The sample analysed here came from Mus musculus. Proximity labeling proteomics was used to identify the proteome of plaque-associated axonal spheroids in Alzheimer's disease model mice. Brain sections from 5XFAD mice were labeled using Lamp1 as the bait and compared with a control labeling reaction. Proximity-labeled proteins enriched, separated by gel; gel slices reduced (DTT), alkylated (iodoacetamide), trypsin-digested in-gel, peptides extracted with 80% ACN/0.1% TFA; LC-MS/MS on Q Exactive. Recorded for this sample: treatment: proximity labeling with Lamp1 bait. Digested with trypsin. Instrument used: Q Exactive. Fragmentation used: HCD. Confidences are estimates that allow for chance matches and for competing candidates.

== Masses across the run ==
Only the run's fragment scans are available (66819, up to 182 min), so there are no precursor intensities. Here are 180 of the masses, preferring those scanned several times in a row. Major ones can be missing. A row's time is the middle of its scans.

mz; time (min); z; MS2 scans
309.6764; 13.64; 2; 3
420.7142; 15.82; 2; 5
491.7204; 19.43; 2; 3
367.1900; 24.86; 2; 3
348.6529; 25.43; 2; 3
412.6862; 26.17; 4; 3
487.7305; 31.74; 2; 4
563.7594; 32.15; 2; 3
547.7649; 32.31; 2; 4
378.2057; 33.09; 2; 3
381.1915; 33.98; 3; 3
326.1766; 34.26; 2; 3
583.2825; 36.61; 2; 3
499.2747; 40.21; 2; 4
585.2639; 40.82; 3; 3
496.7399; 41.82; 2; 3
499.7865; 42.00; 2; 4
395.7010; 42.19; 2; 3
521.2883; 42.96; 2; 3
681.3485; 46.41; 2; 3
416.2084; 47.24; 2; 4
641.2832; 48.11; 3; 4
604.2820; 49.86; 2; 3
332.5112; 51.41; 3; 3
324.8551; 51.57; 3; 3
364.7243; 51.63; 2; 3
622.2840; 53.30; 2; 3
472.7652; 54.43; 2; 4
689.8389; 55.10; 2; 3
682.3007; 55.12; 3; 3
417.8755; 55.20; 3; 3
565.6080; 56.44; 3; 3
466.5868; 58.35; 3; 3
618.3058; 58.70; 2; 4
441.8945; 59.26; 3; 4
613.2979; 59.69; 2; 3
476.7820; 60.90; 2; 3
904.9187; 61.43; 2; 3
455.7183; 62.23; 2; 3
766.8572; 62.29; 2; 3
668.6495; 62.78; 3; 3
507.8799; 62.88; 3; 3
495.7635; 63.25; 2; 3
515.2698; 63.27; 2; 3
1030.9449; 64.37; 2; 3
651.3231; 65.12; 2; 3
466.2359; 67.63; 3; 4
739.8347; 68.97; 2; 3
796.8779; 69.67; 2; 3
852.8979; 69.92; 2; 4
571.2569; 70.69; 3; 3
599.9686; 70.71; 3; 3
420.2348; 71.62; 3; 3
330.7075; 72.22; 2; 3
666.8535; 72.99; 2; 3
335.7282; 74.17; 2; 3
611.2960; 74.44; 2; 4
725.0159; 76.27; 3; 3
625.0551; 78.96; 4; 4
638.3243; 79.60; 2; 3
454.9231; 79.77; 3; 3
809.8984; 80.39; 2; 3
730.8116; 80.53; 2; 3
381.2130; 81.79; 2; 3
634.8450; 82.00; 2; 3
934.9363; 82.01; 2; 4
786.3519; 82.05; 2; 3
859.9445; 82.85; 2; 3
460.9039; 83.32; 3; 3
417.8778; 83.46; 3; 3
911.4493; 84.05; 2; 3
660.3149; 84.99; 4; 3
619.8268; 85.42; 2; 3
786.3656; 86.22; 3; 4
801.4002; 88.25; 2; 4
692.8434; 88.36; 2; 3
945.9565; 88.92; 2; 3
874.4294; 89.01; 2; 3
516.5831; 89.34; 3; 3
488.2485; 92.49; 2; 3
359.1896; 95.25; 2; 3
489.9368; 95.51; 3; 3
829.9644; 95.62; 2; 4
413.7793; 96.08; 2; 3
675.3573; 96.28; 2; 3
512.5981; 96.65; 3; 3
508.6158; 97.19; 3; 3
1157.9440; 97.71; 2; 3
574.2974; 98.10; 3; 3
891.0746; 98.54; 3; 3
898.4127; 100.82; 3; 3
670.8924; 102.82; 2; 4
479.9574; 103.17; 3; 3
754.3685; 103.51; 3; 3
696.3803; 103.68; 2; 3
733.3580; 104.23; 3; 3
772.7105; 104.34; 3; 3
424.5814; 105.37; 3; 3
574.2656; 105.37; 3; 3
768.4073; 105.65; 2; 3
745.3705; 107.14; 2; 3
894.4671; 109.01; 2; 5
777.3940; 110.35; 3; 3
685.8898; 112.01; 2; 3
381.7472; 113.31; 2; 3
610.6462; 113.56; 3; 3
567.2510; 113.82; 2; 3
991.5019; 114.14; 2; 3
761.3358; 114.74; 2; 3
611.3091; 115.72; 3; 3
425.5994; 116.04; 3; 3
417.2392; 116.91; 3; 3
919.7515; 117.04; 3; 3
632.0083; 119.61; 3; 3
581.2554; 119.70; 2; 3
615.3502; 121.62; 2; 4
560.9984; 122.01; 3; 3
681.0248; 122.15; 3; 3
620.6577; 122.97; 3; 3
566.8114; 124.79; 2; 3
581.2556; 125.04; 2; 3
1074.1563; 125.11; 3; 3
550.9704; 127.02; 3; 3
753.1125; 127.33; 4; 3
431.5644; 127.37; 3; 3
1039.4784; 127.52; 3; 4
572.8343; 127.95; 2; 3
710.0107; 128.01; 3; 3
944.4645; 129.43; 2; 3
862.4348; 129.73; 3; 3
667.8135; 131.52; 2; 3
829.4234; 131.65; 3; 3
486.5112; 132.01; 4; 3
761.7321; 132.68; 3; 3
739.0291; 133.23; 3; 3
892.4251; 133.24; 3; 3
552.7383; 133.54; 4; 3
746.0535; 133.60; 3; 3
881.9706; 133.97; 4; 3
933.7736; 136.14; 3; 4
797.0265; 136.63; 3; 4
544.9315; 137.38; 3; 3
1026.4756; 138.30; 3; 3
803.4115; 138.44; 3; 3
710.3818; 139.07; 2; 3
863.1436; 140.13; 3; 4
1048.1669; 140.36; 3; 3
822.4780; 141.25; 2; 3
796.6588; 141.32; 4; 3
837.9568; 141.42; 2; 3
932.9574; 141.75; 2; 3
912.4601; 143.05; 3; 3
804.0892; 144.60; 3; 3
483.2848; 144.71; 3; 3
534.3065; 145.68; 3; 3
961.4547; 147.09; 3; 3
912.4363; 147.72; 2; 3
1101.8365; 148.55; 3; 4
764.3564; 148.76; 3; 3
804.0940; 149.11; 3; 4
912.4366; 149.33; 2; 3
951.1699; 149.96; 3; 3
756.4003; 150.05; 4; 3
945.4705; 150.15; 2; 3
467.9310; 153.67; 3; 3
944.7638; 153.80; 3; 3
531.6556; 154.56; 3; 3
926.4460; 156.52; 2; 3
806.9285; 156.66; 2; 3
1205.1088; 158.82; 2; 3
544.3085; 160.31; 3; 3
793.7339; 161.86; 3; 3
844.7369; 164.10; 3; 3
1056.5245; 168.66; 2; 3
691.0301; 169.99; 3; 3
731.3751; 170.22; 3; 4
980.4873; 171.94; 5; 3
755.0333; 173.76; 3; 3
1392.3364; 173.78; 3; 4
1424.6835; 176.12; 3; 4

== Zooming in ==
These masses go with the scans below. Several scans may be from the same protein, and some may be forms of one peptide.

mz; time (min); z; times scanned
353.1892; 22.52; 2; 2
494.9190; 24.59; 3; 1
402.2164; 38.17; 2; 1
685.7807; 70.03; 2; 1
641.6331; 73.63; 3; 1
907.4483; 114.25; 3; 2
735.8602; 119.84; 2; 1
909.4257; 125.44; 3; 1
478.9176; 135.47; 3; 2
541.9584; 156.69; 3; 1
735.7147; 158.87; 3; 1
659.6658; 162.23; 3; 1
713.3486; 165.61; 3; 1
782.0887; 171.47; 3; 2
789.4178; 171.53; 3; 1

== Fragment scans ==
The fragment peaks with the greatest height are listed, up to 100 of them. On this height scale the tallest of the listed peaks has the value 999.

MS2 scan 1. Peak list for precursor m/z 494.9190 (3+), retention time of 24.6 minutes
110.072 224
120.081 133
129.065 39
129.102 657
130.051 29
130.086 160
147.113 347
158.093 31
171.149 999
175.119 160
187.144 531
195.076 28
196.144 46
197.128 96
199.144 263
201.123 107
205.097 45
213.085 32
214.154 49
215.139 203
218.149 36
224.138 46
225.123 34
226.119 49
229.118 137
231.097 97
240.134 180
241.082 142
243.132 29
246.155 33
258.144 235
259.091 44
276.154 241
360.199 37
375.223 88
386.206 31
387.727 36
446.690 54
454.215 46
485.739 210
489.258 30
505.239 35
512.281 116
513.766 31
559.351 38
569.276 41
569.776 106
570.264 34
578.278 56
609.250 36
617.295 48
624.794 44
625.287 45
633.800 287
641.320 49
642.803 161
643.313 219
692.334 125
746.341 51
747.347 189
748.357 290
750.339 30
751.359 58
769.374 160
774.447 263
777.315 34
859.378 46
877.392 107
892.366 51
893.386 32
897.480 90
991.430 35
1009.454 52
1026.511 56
Peptide call: VVEEEKQEHVEK (0.99)
Protein: Microtubule-actin cross-linking factor 1, isoforms 1/2/3/4 (Macf1, Q9QXZ0)
Explained peaks: a2 (171.149), y1-H2O (129.102), y1 (147.113), y10-H2O^2 (633.800), b2 (199.144), y2 (276.154), y2-H2O (258.144), H immonium (110.072), y10^2 (642.803), y1-NH3 (130.086), y6 (769.374), internal EE-H2O (241.082), internal VE (229.118), y11^2 (692.334), y4 (512.281), internal VE-CO (201.123), y9-NH3^2 (569.776), internal EE-CO (231.097), y7 (897.480), y3 (375.223), y6-H2O (751.359), y8 (1026.511), y9^2 (578.278), y5 (641.320), internal EE (259.091), y9-H2O^2 (569.276), y8^2 (513.766)

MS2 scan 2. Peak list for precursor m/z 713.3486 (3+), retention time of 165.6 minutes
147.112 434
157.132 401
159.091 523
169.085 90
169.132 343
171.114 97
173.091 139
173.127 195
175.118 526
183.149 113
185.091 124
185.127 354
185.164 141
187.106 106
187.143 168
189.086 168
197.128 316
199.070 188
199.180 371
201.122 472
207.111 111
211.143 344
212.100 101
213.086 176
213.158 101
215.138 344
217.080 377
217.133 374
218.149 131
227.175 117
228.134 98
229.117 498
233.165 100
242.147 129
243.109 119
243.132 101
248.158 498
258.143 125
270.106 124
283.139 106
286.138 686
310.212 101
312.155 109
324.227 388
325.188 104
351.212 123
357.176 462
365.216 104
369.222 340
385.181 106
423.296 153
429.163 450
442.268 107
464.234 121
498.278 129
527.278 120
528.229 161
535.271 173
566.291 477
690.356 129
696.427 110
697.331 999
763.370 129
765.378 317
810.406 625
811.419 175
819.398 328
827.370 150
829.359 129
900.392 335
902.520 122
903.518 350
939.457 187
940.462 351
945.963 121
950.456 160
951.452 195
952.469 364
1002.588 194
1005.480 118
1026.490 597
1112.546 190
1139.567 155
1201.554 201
Peptide call: AIGTEPDTDVLSEIMNSFAK (0.99)
Protein: Ran-binding protein 6 (Ranbp6, Q8BIV3)
Explained peaks: y6 (697.331), y7 (810.406), y9 (1026.490), y5 (566.291), y2-NH3 (201.122), internal PDTD (429.163), y1 (147.112), a2 (157.132), b2 (185.127), b9 (900.392), b11 (1112.546), y8 (939.457), internal PDTDV (528.229), y10 (1139.567), y2 (218.149), b3 (242.147), b4-H2O (325.188), y3 (365.216)

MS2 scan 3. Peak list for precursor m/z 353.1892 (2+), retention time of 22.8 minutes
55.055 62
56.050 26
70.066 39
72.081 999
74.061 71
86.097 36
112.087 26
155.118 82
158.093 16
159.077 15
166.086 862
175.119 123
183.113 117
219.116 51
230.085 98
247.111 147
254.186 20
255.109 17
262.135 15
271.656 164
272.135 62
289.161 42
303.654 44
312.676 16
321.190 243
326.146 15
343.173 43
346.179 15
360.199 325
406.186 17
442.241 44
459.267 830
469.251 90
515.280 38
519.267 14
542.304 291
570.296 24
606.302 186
Peptide call: VM(+15.99)VAGGR (0.99)
Protein: Flotillin-1 (Flot1, O08917)
Explained peaks: V immonium (72.081), y5 (459.267), y4 (360.199), y6-CH4SO (542.304), precursor-CH4SO^2 (321.190), y6 (606.302), y6-CH4SO^2 (271.656), b2 (247.111), y1 (175.119), b2-CH4SO (183.113), y3-NH3 (272.135), a2 (219.116), y6^2 (303.654), y5-NH3 (442.241), y4-NH3 (343.173), y3 (289.161), R-NH3 immonium (112.087), y1-NH3 (158.093), b3 (346.179)

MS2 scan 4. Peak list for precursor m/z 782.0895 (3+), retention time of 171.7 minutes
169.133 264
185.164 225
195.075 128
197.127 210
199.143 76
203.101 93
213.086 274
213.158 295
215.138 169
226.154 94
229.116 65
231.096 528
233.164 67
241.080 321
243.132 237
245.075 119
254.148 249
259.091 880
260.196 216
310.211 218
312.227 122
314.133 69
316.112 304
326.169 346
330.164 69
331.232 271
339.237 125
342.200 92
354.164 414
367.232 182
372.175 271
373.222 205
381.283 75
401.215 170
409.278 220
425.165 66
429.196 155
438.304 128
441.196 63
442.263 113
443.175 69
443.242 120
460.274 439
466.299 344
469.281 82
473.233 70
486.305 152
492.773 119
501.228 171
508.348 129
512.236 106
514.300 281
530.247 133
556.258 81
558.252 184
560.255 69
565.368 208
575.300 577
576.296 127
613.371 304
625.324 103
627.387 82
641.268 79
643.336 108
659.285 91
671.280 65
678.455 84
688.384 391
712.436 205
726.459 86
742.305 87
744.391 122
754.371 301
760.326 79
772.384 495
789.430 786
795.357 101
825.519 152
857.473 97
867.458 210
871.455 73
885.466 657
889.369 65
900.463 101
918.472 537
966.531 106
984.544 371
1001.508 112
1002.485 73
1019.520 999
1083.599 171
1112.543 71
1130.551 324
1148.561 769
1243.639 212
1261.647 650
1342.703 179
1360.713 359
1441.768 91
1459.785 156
Peptide call: EEIFGPVLVVLETETLDEAIK (0.99)
Protein: Methylmalonate-semialdehyde/malonate-semialdehyde dehydrogenase [acylating], mitochondrial (Aldh6a1, Q9EQ20)
Explained peaks: y9 (1019.520), b2 (259.091), y7 (789.430), y10 (1148.561), b8 (885.466), y11 (1261.647), y5 (575.300), y8 (918.472), a2 (231.096), b7 (772.384), y4 (460.274), b3-H2O (354.164), y6 (688.384), b9 (984.544), y12 (1360.713), y10-H2O (1130.551), b2-H2O (241.080), internal DEA (316.112), b7-H2O (754.371), internal VL (213.158), y3 (331.232), b3 (372.175), internal PV-CO (169.133), internal GPV (254.148), internal EI (243.132), internal VL-CO (185.164), internal PVLV (409.278), internal PVL (310.211), y2 (260.196), y11-H2O (1243.639), internal PV (197.127), b8-H2O (867.458), b5-H2O (558.252), internal GPVL (367.232), y12-H2O (1342.703), b10 (1083.599), b4-H2O (501.228), internal FGPV (401.215), internal TL (215.138), y13 (1459.785), internal LDEA (429.196), internal PVLVV (508.348), a7 (744.391), internal VLV (312.227), internal DE (245.075), y4-H2O (442.263), y9-H2O (1001.508), b9-H2O (966.531), y8-H2O (900.463), a8 (857.473), internal VLE (342.200), y13-H2O (1441.768), internal VV (199.143), y9-NH3 (1002.485), internal TLD (330.164), internal LD (229.116)

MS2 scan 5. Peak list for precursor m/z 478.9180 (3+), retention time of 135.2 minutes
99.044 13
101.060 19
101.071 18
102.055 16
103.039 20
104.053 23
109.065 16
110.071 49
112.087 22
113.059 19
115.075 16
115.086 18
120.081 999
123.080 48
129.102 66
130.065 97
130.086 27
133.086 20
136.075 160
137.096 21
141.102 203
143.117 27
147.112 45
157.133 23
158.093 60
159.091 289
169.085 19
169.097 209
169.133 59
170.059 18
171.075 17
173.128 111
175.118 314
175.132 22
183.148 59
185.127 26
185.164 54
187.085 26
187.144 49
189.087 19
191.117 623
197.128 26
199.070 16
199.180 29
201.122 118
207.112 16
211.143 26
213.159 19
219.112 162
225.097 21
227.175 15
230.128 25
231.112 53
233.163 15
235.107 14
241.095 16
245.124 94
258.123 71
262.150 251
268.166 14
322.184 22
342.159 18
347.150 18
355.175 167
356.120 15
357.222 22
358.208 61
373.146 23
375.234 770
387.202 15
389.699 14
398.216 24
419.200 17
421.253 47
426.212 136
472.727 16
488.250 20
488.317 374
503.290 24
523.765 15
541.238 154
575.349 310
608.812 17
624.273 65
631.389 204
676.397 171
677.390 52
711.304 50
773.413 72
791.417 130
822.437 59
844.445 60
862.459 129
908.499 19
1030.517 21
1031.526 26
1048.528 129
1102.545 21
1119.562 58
Peptide call: AFPAWADTSILSR (0.99)
Protein: Methylmalonate-semialdehyde/malonate-semialdehyde dehydrogenase [acylating], mitochondrial (Aldh6a1, Q9EQ20)
Explained peaks: F immonium (120.081), y3 (375.234), a2 (191.117), y4 (488.317), y1 (175.118), y5 (575.349), W immonium (159.091), y2 (262.150), internal PA (169.097), internal PA-CO (141.102), y6 (676.397), internal PAW (355.175), b2 (219.112), internal PAWAD (541.238), internal PAWA (426.212), y7 (791.417), y8 (862.459), internal SI (201.122), internal SI-CO (173.128), y2-NH3 (245.124), y7-H2O (773.413), internal AW (258.123), y3-NH3 (358.208), y8-H2O (844.445), y1-NH3 (158.093), internal IL-CO (199.180), internal AW-CO (230.128), R-NH3 immonium (112.087), y3-H2O (357.222), y10-NH3 (1102.545), internal TS (189.087), y11^2 (608.812), internal TS-H2O (171.075), b4 (387.202), internal IL (227.175)

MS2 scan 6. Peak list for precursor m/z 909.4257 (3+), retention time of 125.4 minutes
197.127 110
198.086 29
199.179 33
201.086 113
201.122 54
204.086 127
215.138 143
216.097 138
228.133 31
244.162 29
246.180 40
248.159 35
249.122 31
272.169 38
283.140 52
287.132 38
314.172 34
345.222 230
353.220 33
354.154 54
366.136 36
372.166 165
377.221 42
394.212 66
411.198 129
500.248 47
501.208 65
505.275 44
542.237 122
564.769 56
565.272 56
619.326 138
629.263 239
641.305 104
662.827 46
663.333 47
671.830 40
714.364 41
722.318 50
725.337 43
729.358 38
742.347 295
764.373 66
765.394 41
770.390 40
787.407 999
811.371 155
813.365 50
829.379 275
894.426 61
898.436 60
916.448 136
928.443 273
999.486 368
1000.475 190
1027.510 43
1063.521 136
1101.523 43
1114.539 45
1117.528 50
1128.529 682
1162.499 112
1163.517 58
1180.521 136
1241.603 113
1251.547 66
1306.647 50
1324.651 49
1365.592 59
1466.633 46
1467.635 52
Peptide call: none found

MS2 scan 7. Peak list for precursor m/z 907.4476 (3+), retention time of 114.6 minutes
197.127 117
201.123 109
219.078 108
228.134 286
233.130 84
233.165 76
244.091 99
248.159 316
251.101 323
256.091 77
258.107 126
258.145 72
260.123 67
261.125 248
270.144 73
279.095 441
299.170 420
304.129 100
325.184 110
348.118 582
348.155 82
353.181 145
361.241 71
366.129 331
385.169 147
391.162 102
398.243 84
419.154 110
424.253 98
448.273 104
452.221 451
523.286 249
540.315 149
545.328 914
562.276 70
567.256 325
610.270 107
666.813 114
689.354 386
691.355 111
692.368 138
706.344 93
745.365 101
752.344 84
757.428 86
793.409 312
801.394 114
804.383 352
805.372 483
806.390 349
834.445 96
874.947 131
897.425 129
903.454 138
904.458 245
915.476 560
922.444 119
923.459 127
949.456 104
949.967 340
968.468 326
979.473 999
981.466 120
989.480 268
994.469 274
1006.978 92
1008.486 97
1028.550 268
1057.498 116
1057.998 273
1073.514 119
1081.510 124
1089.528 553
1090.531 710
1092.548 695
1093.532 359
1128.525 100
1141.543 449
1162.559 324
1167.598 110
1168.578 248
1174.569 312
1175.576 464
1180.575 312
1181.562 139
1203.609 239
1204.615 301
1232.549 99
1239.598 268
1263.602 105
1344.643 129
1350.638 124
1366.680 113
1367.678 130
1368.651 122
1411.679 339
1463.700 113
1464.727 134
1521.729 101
Peptide call: GLQVVEHAC(+57.02)SVTSLM(+15.99)LGETM(+15.99)PSITK (0.99)
Protein: Methylmalonate-semialdehyde/malonate-semialdehyde dehydrogenase [acylating], mitochondrial (Aldh6a1, Q9EQ20)
Explained peaks: y9 (979.473), y5 (545.328), y10 (1092.548), y9-CH4SO (915.476), b3 (299.170), b15-NH3^2 (806.390), b11-H2O (1162.559), y2 (248.159), y7 (793.409), b11 (1180.575), b9 (994.469), y11 (1239.598), y8-H2O (904.458), y6 (692.368), b14-NH3 (1464.727), b10 (1081.510), b13-H2O (1350.638), b13 (1368.651), y8 (922.444), b12-H2O (1263.602), y4 (448.273), b21-NH3^2 (1128.525), b8 (834.445), b4 (398.243), internal SLM(+15.99) (348.155), y3 (361.241)
Apparently also in the isolation window: VQAM(+15.99)YIWVDGTGEGLR (2+), giving b2 (228.134), y7 (689.354), y8 (804.383), y9 (903.454), y10 (1089.528)

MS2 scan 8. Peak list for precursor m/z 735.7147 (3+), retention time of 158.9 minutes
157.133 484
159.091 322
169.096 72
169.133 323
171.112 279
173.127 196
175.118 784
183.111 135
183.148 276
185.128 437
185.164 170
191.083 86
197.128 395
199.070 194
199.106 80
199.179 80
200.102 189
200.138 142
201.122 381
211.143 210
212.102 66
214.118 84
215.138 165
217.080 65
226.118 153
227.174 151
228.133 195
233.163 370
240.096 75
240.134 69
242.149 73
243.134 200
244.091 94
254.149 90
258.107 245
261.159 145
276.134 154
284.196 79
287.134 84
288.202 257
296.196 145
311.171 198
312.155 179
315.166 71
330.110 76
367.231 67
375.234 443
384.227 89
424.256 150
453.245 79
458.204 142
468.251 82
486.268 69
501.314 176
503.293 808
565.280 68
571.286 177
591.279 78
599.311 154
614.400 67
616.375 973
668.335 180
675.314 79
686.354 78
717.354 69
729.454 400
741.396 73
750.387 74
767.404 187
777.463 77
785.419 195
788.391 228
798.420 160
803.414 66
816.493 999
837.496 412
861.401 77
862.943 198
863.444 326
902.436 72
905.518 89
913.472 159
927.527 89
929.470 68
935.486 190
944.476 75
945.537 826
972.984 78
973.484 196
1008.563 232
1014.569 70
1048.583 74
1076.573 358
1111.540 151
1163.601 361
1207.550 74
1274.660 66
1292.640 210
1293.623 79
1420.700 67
Peptide call: AIAQSQSVQESMESLLQSIR (0.90)
Protein: Microtubule-actin cross-linking factor 1, isoforms 1/2/3/4 (Macf1, Q9QXZ0)
Explained peaks: y7 (816.493), y5 (616.375), y8 (945.537), y4 (503.293), y1 (175.118), a2 (157.133), y3 (375.234), b2 (185.128), y6 (729.454), internal SL (201.122), y10 (1163.601), y9 (1076.573), y2 (288.202), internal QE (258.107), y11 (1292.640), internal SL-CO (173.127), b8 (785.419), internal VQ (228.133), internal ES-H2O (199.070), internal AQ (200.102), b8-H2O (767.404), b7-H2O (668.335), b9 (913.472), b6 (599.311), internal LL (227.174), b11-H2O (1111.540), internal VQ-CO (200.138), internal SL-H2O (183.111), y8-H2O (927.527), b4 (384.227), internal AQS (287.134), internal LL-CO (199.179), b5-H2O (453.245), b7 (686.354), internal QE-H2O (240.096), internal LQ (242.149), y16-H2O^2 (902.436), internal QSV (315.166), y4-NH3 (486.268), y12 (1420.700), internal ES (217.080)

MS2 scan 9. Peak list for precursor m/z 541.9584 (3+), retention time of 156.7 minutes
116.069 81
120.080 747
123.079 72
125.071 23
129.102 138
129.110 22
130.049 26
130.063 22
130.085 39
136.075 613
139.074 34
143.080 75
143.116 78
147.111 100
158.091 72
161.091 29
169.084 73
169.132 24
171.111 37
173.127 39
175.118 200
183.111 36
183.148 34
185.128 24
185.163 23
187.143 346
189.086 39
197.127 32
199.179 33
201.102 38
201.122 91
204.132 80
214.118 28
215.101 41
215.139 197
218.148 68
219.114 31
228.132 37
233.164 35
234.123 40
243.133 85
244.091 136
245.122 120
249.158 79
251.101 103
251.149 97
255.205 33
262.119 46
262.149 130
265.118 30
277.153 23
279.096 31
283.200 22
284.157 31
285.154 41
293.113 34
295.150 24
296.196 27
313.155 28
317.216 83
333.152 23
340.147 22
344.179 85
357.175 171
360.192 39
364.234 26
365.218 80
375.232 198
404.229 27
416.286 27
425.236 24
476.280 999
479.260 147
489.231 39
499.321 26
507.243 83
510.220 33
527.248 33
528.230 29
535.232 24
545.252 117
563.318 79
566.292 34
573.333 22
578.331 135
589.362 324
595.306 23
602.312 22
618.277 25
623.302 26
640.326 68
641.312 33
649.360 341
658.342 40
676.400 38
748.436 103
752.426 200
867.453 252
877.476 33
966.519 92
Peptide call: STLNELVDYITISR (0.99)
Protein: Serine/threonine-protein phosphatase 2A 56 kDa regulatory subunit epsilon isoform (Ppp2r5e, Q61151)
Explained peaks: y4 (476.280), Y immonium (136.075), y5 (589.362), y7 (867.453), y1 (175.118), y6 (752.426), y3 (375.232), internal LNE (357.175), y12^3 (479.260), y2 (262.149), y2-NH3 (245.122), b5 (545.252), y8 (966.519), y1-NH3 (158.091), b6-H2O (640.326), b6 (658.342), b2 (189.086), b6-NH3 (641.312), b5-H2O (527.248), b3-H2O (284.157), b5-NH3 (528.230), a2 (161.091)
Apparently also in the isolation window: LHISDFSFLM(+15.99)VLGK (3+), giving y1 (147.111), y2 (204.132), b2 (251.149), y3 (317.216), b3 (364.234), y4 (416.286), y5 (563.318), b5 (566.292), y6 (676.400)

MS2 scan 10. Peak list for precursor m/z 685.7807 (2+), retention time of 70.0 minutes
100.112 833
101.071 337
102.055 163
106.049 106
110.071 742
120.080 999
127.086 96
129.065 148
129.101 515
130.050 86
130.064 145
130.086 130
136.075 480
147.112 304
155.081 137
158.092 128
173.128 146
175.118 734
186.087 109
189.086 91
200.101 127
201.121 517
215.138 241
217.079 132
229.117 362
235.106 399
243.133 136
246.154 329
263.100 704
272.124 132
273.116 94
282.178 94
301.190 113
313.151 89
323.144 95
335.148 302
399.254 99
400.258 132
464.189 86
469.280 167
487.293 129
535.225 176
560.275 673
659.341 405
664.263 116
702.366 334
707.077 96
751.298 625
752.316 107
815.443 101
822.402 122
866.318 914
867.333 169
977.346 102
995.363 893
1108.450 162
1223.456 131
Peptide call: FDIEDSEAEC(+57.02)R (0.99)
Protein: Microtubule-actin cross-linking factor 1, isoforms 1/2/3/4 (Macf1, Q9QXZ0)
Explained peaks: F immonium (120.080), y7 (866.318), y8 (995.363), y1 (175.118), b2 (263.100), y6 (751.298), a2 (235.106), y2 (335.148), y4 (535.225), E immonium (102.055), y9 (1108.450), y1-NH3 (158.092), y5 (664.263), y8-H2O (977.346), y3 (464.189)

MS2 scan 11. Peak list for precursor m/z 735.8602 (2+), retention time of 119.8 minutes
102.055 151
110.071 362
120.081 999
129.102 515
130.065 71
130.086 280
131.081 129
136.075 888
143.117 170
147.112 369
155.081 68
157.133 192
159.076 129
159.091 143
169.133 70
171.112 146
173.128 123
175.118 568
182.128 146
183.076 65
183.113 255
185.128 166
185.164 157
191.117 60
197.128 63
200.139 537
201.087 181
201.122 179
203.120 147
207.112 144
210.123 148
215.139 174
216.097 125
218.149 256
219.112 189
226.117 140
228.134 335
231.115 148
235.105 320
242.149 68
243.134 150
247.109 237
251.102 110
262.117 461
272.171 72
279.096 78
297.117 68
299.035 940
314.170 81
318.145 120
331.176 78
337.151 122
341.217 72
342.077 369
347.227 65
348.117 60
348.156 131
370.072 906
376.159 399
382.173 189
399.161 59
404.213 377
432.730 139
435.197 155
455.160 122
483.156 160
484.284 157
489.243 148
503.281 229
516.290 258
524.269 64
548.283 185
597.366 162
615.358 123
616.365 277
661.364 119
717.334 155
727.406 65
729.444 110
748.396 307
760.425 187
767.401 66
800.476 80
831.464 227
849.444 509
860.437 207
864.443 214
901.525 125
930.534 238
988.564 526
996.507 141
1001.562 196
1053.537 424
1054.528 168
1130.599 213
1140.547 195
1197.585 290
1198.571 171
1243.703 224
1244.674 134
Peptide call: C(+47.98)M(+15.99)ALSTAILVGEAK (0.90)
Protein: Methylmalonate-semialdehyde/malonate-semialdehyde dehydrogenase [acylating], mitochondrial (Aldh6a1, Q9EQ20)
Explained peaks: b2 (299.035), b3 (370.072), y2-H2O (200.139), y10 (988.564), y1-H2O (129.102), y4 (404.213), a3 (342.077), y1 (147.112), y1-NH3 (130.086), y6 (616.365), y2 (218.149), y5 (503.281), y2-NH3 (201.122), b4 (483.156), E immonium (102.055), y9 (901.525), a4 (455.160), y7 (729.444)

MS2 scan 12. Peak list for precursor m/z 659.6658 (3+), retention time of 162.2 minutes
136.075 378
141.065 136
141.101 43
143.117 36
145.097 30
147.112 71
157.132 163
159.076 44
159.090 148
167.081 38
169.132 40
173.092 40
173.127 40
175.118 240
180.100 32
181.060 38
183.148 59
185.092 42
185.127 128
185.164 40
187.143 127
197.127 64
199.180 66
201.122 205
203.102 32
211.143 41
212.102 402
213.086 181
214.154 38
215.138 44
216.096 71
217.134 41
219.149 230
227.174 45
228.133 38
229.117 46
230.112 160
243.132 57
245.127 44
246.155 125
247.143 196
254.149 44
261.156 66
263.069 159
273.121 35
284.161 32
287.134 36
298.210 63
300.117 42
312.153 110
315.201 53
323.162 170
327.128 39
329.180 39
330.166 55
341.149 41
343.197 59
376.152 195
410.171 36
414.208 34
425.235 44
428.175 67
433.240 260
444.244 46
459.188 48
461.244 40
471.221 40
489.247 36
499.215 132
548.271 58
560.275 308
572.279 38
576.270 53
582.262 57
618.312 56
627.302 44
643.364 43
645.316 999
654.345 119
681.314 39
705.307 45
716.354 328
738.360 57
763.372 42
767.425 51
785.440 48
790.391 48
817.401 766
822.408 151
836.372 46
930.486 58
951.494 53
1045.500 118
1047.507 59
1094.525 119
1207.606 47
Peptide call: GTALESLIM(+15.99)DITAPDSQAK (0.99)
Protein: Microtubule-actin cross-linking factor 1, isoforms 1/2/3/4 (Macf1, Q9QXZ0)
Explained peaks: y6 (645.316), y8 (817.401), b3-H2O (212.102), y7 (716.354), y4 (433.240), y2-NH3 (201.122), internal IM(+15.99)D (376.152), internal PD (213.086), y6^2 (323.162), internal AL-CO (157.132), b3 (230.112), internal M(+15.99)D (263.069), b2-H2O (141.065), internal PDSQA (499.215), internal AL (185.127), internal IT-CO (187.143), b7-H2O (654.345), y10 (1045.500), internal LES-H2O (312.153), y1 (147.112), internal SQ (216.096), internal PDSQ (428.175), internal LI-CO (199.180), internal IT-H2O (197.127), b4 (343.197), b10 (1047.507), y9 (930.486), y5 (548.271), internal LE (243.132), internal LES (330.166), a4 (315.201), b8-H2O (767.425), b8 (785.440), internal DI (229.117), internal LI (227.174), b2 (159.076), y6-H2O (627.302), internal IT (215.138), internal PDS (300.117), internal PD-CO (185.092), internal TA (173.092), internal SLIM(+15.99) (461.244), y3-NH3 (329.180), internal SQA (287.134), internal TA-CO (145.097)

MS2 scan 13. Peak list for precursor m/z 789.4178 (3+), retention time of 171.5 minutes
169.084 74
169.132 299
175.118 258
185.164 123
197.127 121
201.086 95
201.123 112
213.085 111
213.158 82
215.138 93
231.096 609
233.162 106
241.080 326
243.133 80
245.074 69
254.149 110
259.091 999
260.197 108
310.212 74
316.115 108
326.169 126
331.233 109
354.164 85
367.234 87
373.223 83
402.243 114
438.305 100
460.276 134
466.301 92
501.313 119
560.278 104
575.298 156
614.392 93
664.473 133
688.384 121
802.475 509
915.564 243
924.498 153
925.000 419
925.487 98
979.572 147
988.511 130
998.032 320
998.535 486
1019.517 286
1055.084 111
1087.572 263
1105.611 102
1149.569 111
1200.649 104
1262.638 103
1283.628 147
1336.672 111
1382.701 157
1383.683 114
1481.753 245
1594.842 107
Against scan 4, the neutral mass is about 21.98 Da heavier. Recurring here: that scan's b2, y2, y3, y4, y5, y6 and y9. Moved by the same mass: that scan's y11 to 1283.628, y12 to 1382.701, y13 to 1481.753.
Peptide call: EEIFGPVLVVLETETLDEAIK and a sodium ion in place of a proton (+21.982 Da), position not fixed by the fragments (0.90)
Protein: Methylmalonate-semialdehyde/malonate-semialdehyde dehydrogenase [acylating], mitochondrial (Aldh6a1, Q9EQ20)
Explained peaks: b2 (259.091), a2 (231.096), y18^2 isotope (998.535), b2-H2O (241.080), y18^2 (998.032), internal PV-CO (169.132), y9 (1019.517), y13 (1481.753), y12 (1382.701), y5 (575.298), y17^2 (924.498), y11 (1283.628), y4 (460.276), internal VL-CO (185.164), internal PV (197.127), y6 (688.384), internal GPV (254.149), y3 (331.233), y2 (260.197), internal DEA (316.115), y14 (1594.842), internal EA (201.086), internal TL (215.138), internal GPVL (367.234), b3-H2O (354.164), internal VL (213.158), internal EI (243.133), internal PVL (310.212), internal DE (245.074)

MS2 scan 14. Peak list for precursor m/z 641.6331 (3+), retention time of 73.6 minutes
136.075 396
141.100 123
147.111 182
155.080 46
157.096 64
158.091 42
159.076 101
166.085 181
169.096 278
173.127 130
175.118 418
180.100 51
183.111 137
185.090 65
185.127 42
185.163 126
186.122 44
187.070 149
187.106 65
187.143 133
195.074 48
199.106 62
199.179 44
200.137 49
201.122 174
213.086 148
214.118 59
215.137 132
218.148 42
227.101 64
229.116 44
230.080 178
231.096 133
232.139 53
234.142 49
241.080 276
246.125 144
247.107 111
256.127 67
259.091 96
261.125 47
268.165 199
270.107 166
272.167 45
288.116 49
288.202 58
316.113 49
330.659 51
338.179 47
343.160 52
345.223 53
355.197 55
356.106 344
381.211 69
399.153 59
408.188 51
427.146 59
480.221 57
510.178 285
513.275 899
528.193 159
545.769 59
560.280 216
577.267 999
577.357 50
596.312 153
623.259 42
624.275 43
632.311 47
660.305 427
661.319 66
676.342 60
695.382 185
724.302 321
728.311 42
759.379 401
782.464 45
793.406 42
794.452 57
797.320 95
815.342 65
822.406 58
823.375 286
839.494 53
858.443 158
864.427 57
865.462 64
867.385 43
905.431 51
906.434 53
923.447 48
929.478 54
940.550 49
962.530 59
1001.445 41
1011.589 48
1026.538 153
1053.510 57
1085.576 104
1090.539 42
Peptide call: EEDATLSSPAVVM(+15.99)PTM(+15.99)GR (0.99)
Protein: Methylmalonate-semialdehyde/malonate-semialdehyde dehydrogenase [acylating], mitochondrial (Aldh6a1, Q9EQ20)
Explained peaks: y5 (577.267), y5-CH4SO (513.275), y6-CH4SO (660.305), y1 (175.118), y7-CH4SO (759.379), b3-H2O (356.106), y6 (724.302), y7 (823.375), b2-H2O (241.080), internal PAV (268.165), internal DAT-H2O (270.107), b5-H2O (528.193), y8-CH4SO (858.443), y10-CH4SO (1026.538), a2 (231.096), b2 (259.091), internal SPA (256.127), b8-H2O (815.342), y10^2 (545.769), b4-H2O (427.146), y4 (480.221), internal SPAV (355.197), y9-CH4SO (929.478), y2 (232.139), internal SSPA (343.160), internal EDA (316.113), internal DAT (288.116), y10 (1090.539), y1-NH3 (158.091), b7-H2O (728.311), b10 (1001.445)

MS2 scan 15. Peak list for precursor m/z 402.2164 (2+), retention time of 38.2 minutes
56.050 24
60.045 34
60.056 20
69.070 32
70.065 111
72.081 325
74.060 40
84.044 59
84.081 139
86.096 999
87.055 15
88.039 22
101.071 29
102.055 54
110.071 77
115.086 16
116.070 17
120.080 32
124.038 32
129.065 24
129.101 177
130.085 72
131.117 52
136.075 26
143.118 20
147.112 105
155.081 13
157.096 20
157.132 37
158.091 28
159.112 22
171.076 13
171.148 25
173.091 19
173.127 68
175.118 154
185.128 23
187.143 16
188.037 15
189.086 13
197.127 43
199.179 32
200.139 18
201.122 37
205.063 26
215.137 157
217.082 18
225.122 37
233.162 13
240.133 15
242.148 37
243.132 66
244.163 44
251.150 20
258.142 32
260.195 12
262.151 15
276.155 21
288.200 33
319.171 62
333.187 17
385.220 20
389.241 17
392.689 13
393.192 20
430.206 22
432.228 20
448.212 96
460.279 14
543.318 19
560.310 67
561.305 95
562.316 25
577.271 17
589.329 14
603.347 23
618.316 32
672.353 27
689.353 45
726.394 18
Peptide call: ELIEGSR (0.95)
Protein: Microtubule-actin cross-linking factor 1, isoforms 1/2/3/4 (Macf1, Q9QXZ0) (or a close relative)
Explained peaks: L/I immonium (86.096), a2 (215.137), y1 (175.118), y4 (448.212), b2 (243.132), y3 (319.171), E-H2O immonium (84.044), a1 (102.055), b2-H2O (225.122), S immonium (60.045), y1-NH3 (158.091), y4-H2O (430.206), y2 (262.151)

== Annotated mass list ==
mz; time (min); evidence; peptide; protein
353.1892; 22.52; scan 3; VM(+15.99)VAGGR; Flot1
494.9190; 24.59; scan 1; VVEEEKQEHVEK; Macf1
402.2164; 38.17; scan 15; ELIEGSR; Macf1 (or a close relative)
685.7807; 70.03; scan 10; FDIEDSEAEC(+57.02)R; Macf1
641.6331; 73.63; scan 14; EEDATLSSPAVVM(+15.99)PTM(+15.99)GR; Aldh6a1
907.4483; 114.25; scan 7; GLQVVEHAC(+57.02)SVTSLM(+15.99)LGETM(+15.99)PSITK; Aldh6a1
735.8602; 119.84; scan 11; C(+47.98)M(+15.99)ALSTAILVGEAK; Aldh6a1
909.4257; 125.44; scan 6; unlabelled; -
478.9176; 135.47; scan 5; AFPAWADTSILSR; Aldh6a1
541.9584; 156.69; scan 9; STLNELVDYITISR; Ppp2r5e
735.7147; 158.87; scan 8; AIAQSQSVQESMESLLQSIR; Macf1
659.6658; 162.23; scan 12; GTALESLIM(+15.99)DITAPDSQAK; Macf1
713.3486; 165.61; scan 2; AIGTEPDTDVLSEIMNSFAK; Ranbp6
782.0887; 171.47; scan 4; EEIFGPVLVVLETETLDEAIK; Aldh6a1
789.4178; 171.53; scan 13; EEIFGPVLVVLETETLDEAIK and a sodium ion in place of a proton (+21.982 Da), position not fixed by the fragments; Aldh6a1

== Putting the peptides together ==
- Scans 1, 8, 10, 12 and 15: 5 peptides of Microtubule-actin cross-linking factor 1, isoforms 1/2/3/4 (Macf1, Q9QXZ0). These scans cover residues 1419-1430, 4072-4091, 4352-4370, 5138-5148 and 6683-6689 of its 7354 residues. 1 of the peptides could also come from a close relative.
- Scans 4, 5, 7, 11, 13 and 14: 5 peptides of Methylmalonate-semialdehyde/malonate-semialdehyde dehydrogenase [acylating], mitochondrial (Aldh6a1, Q9EQ20). These scans cover residues 89-101, 141-165, 317-330, 416-436 and 518-535 of its 535 residues.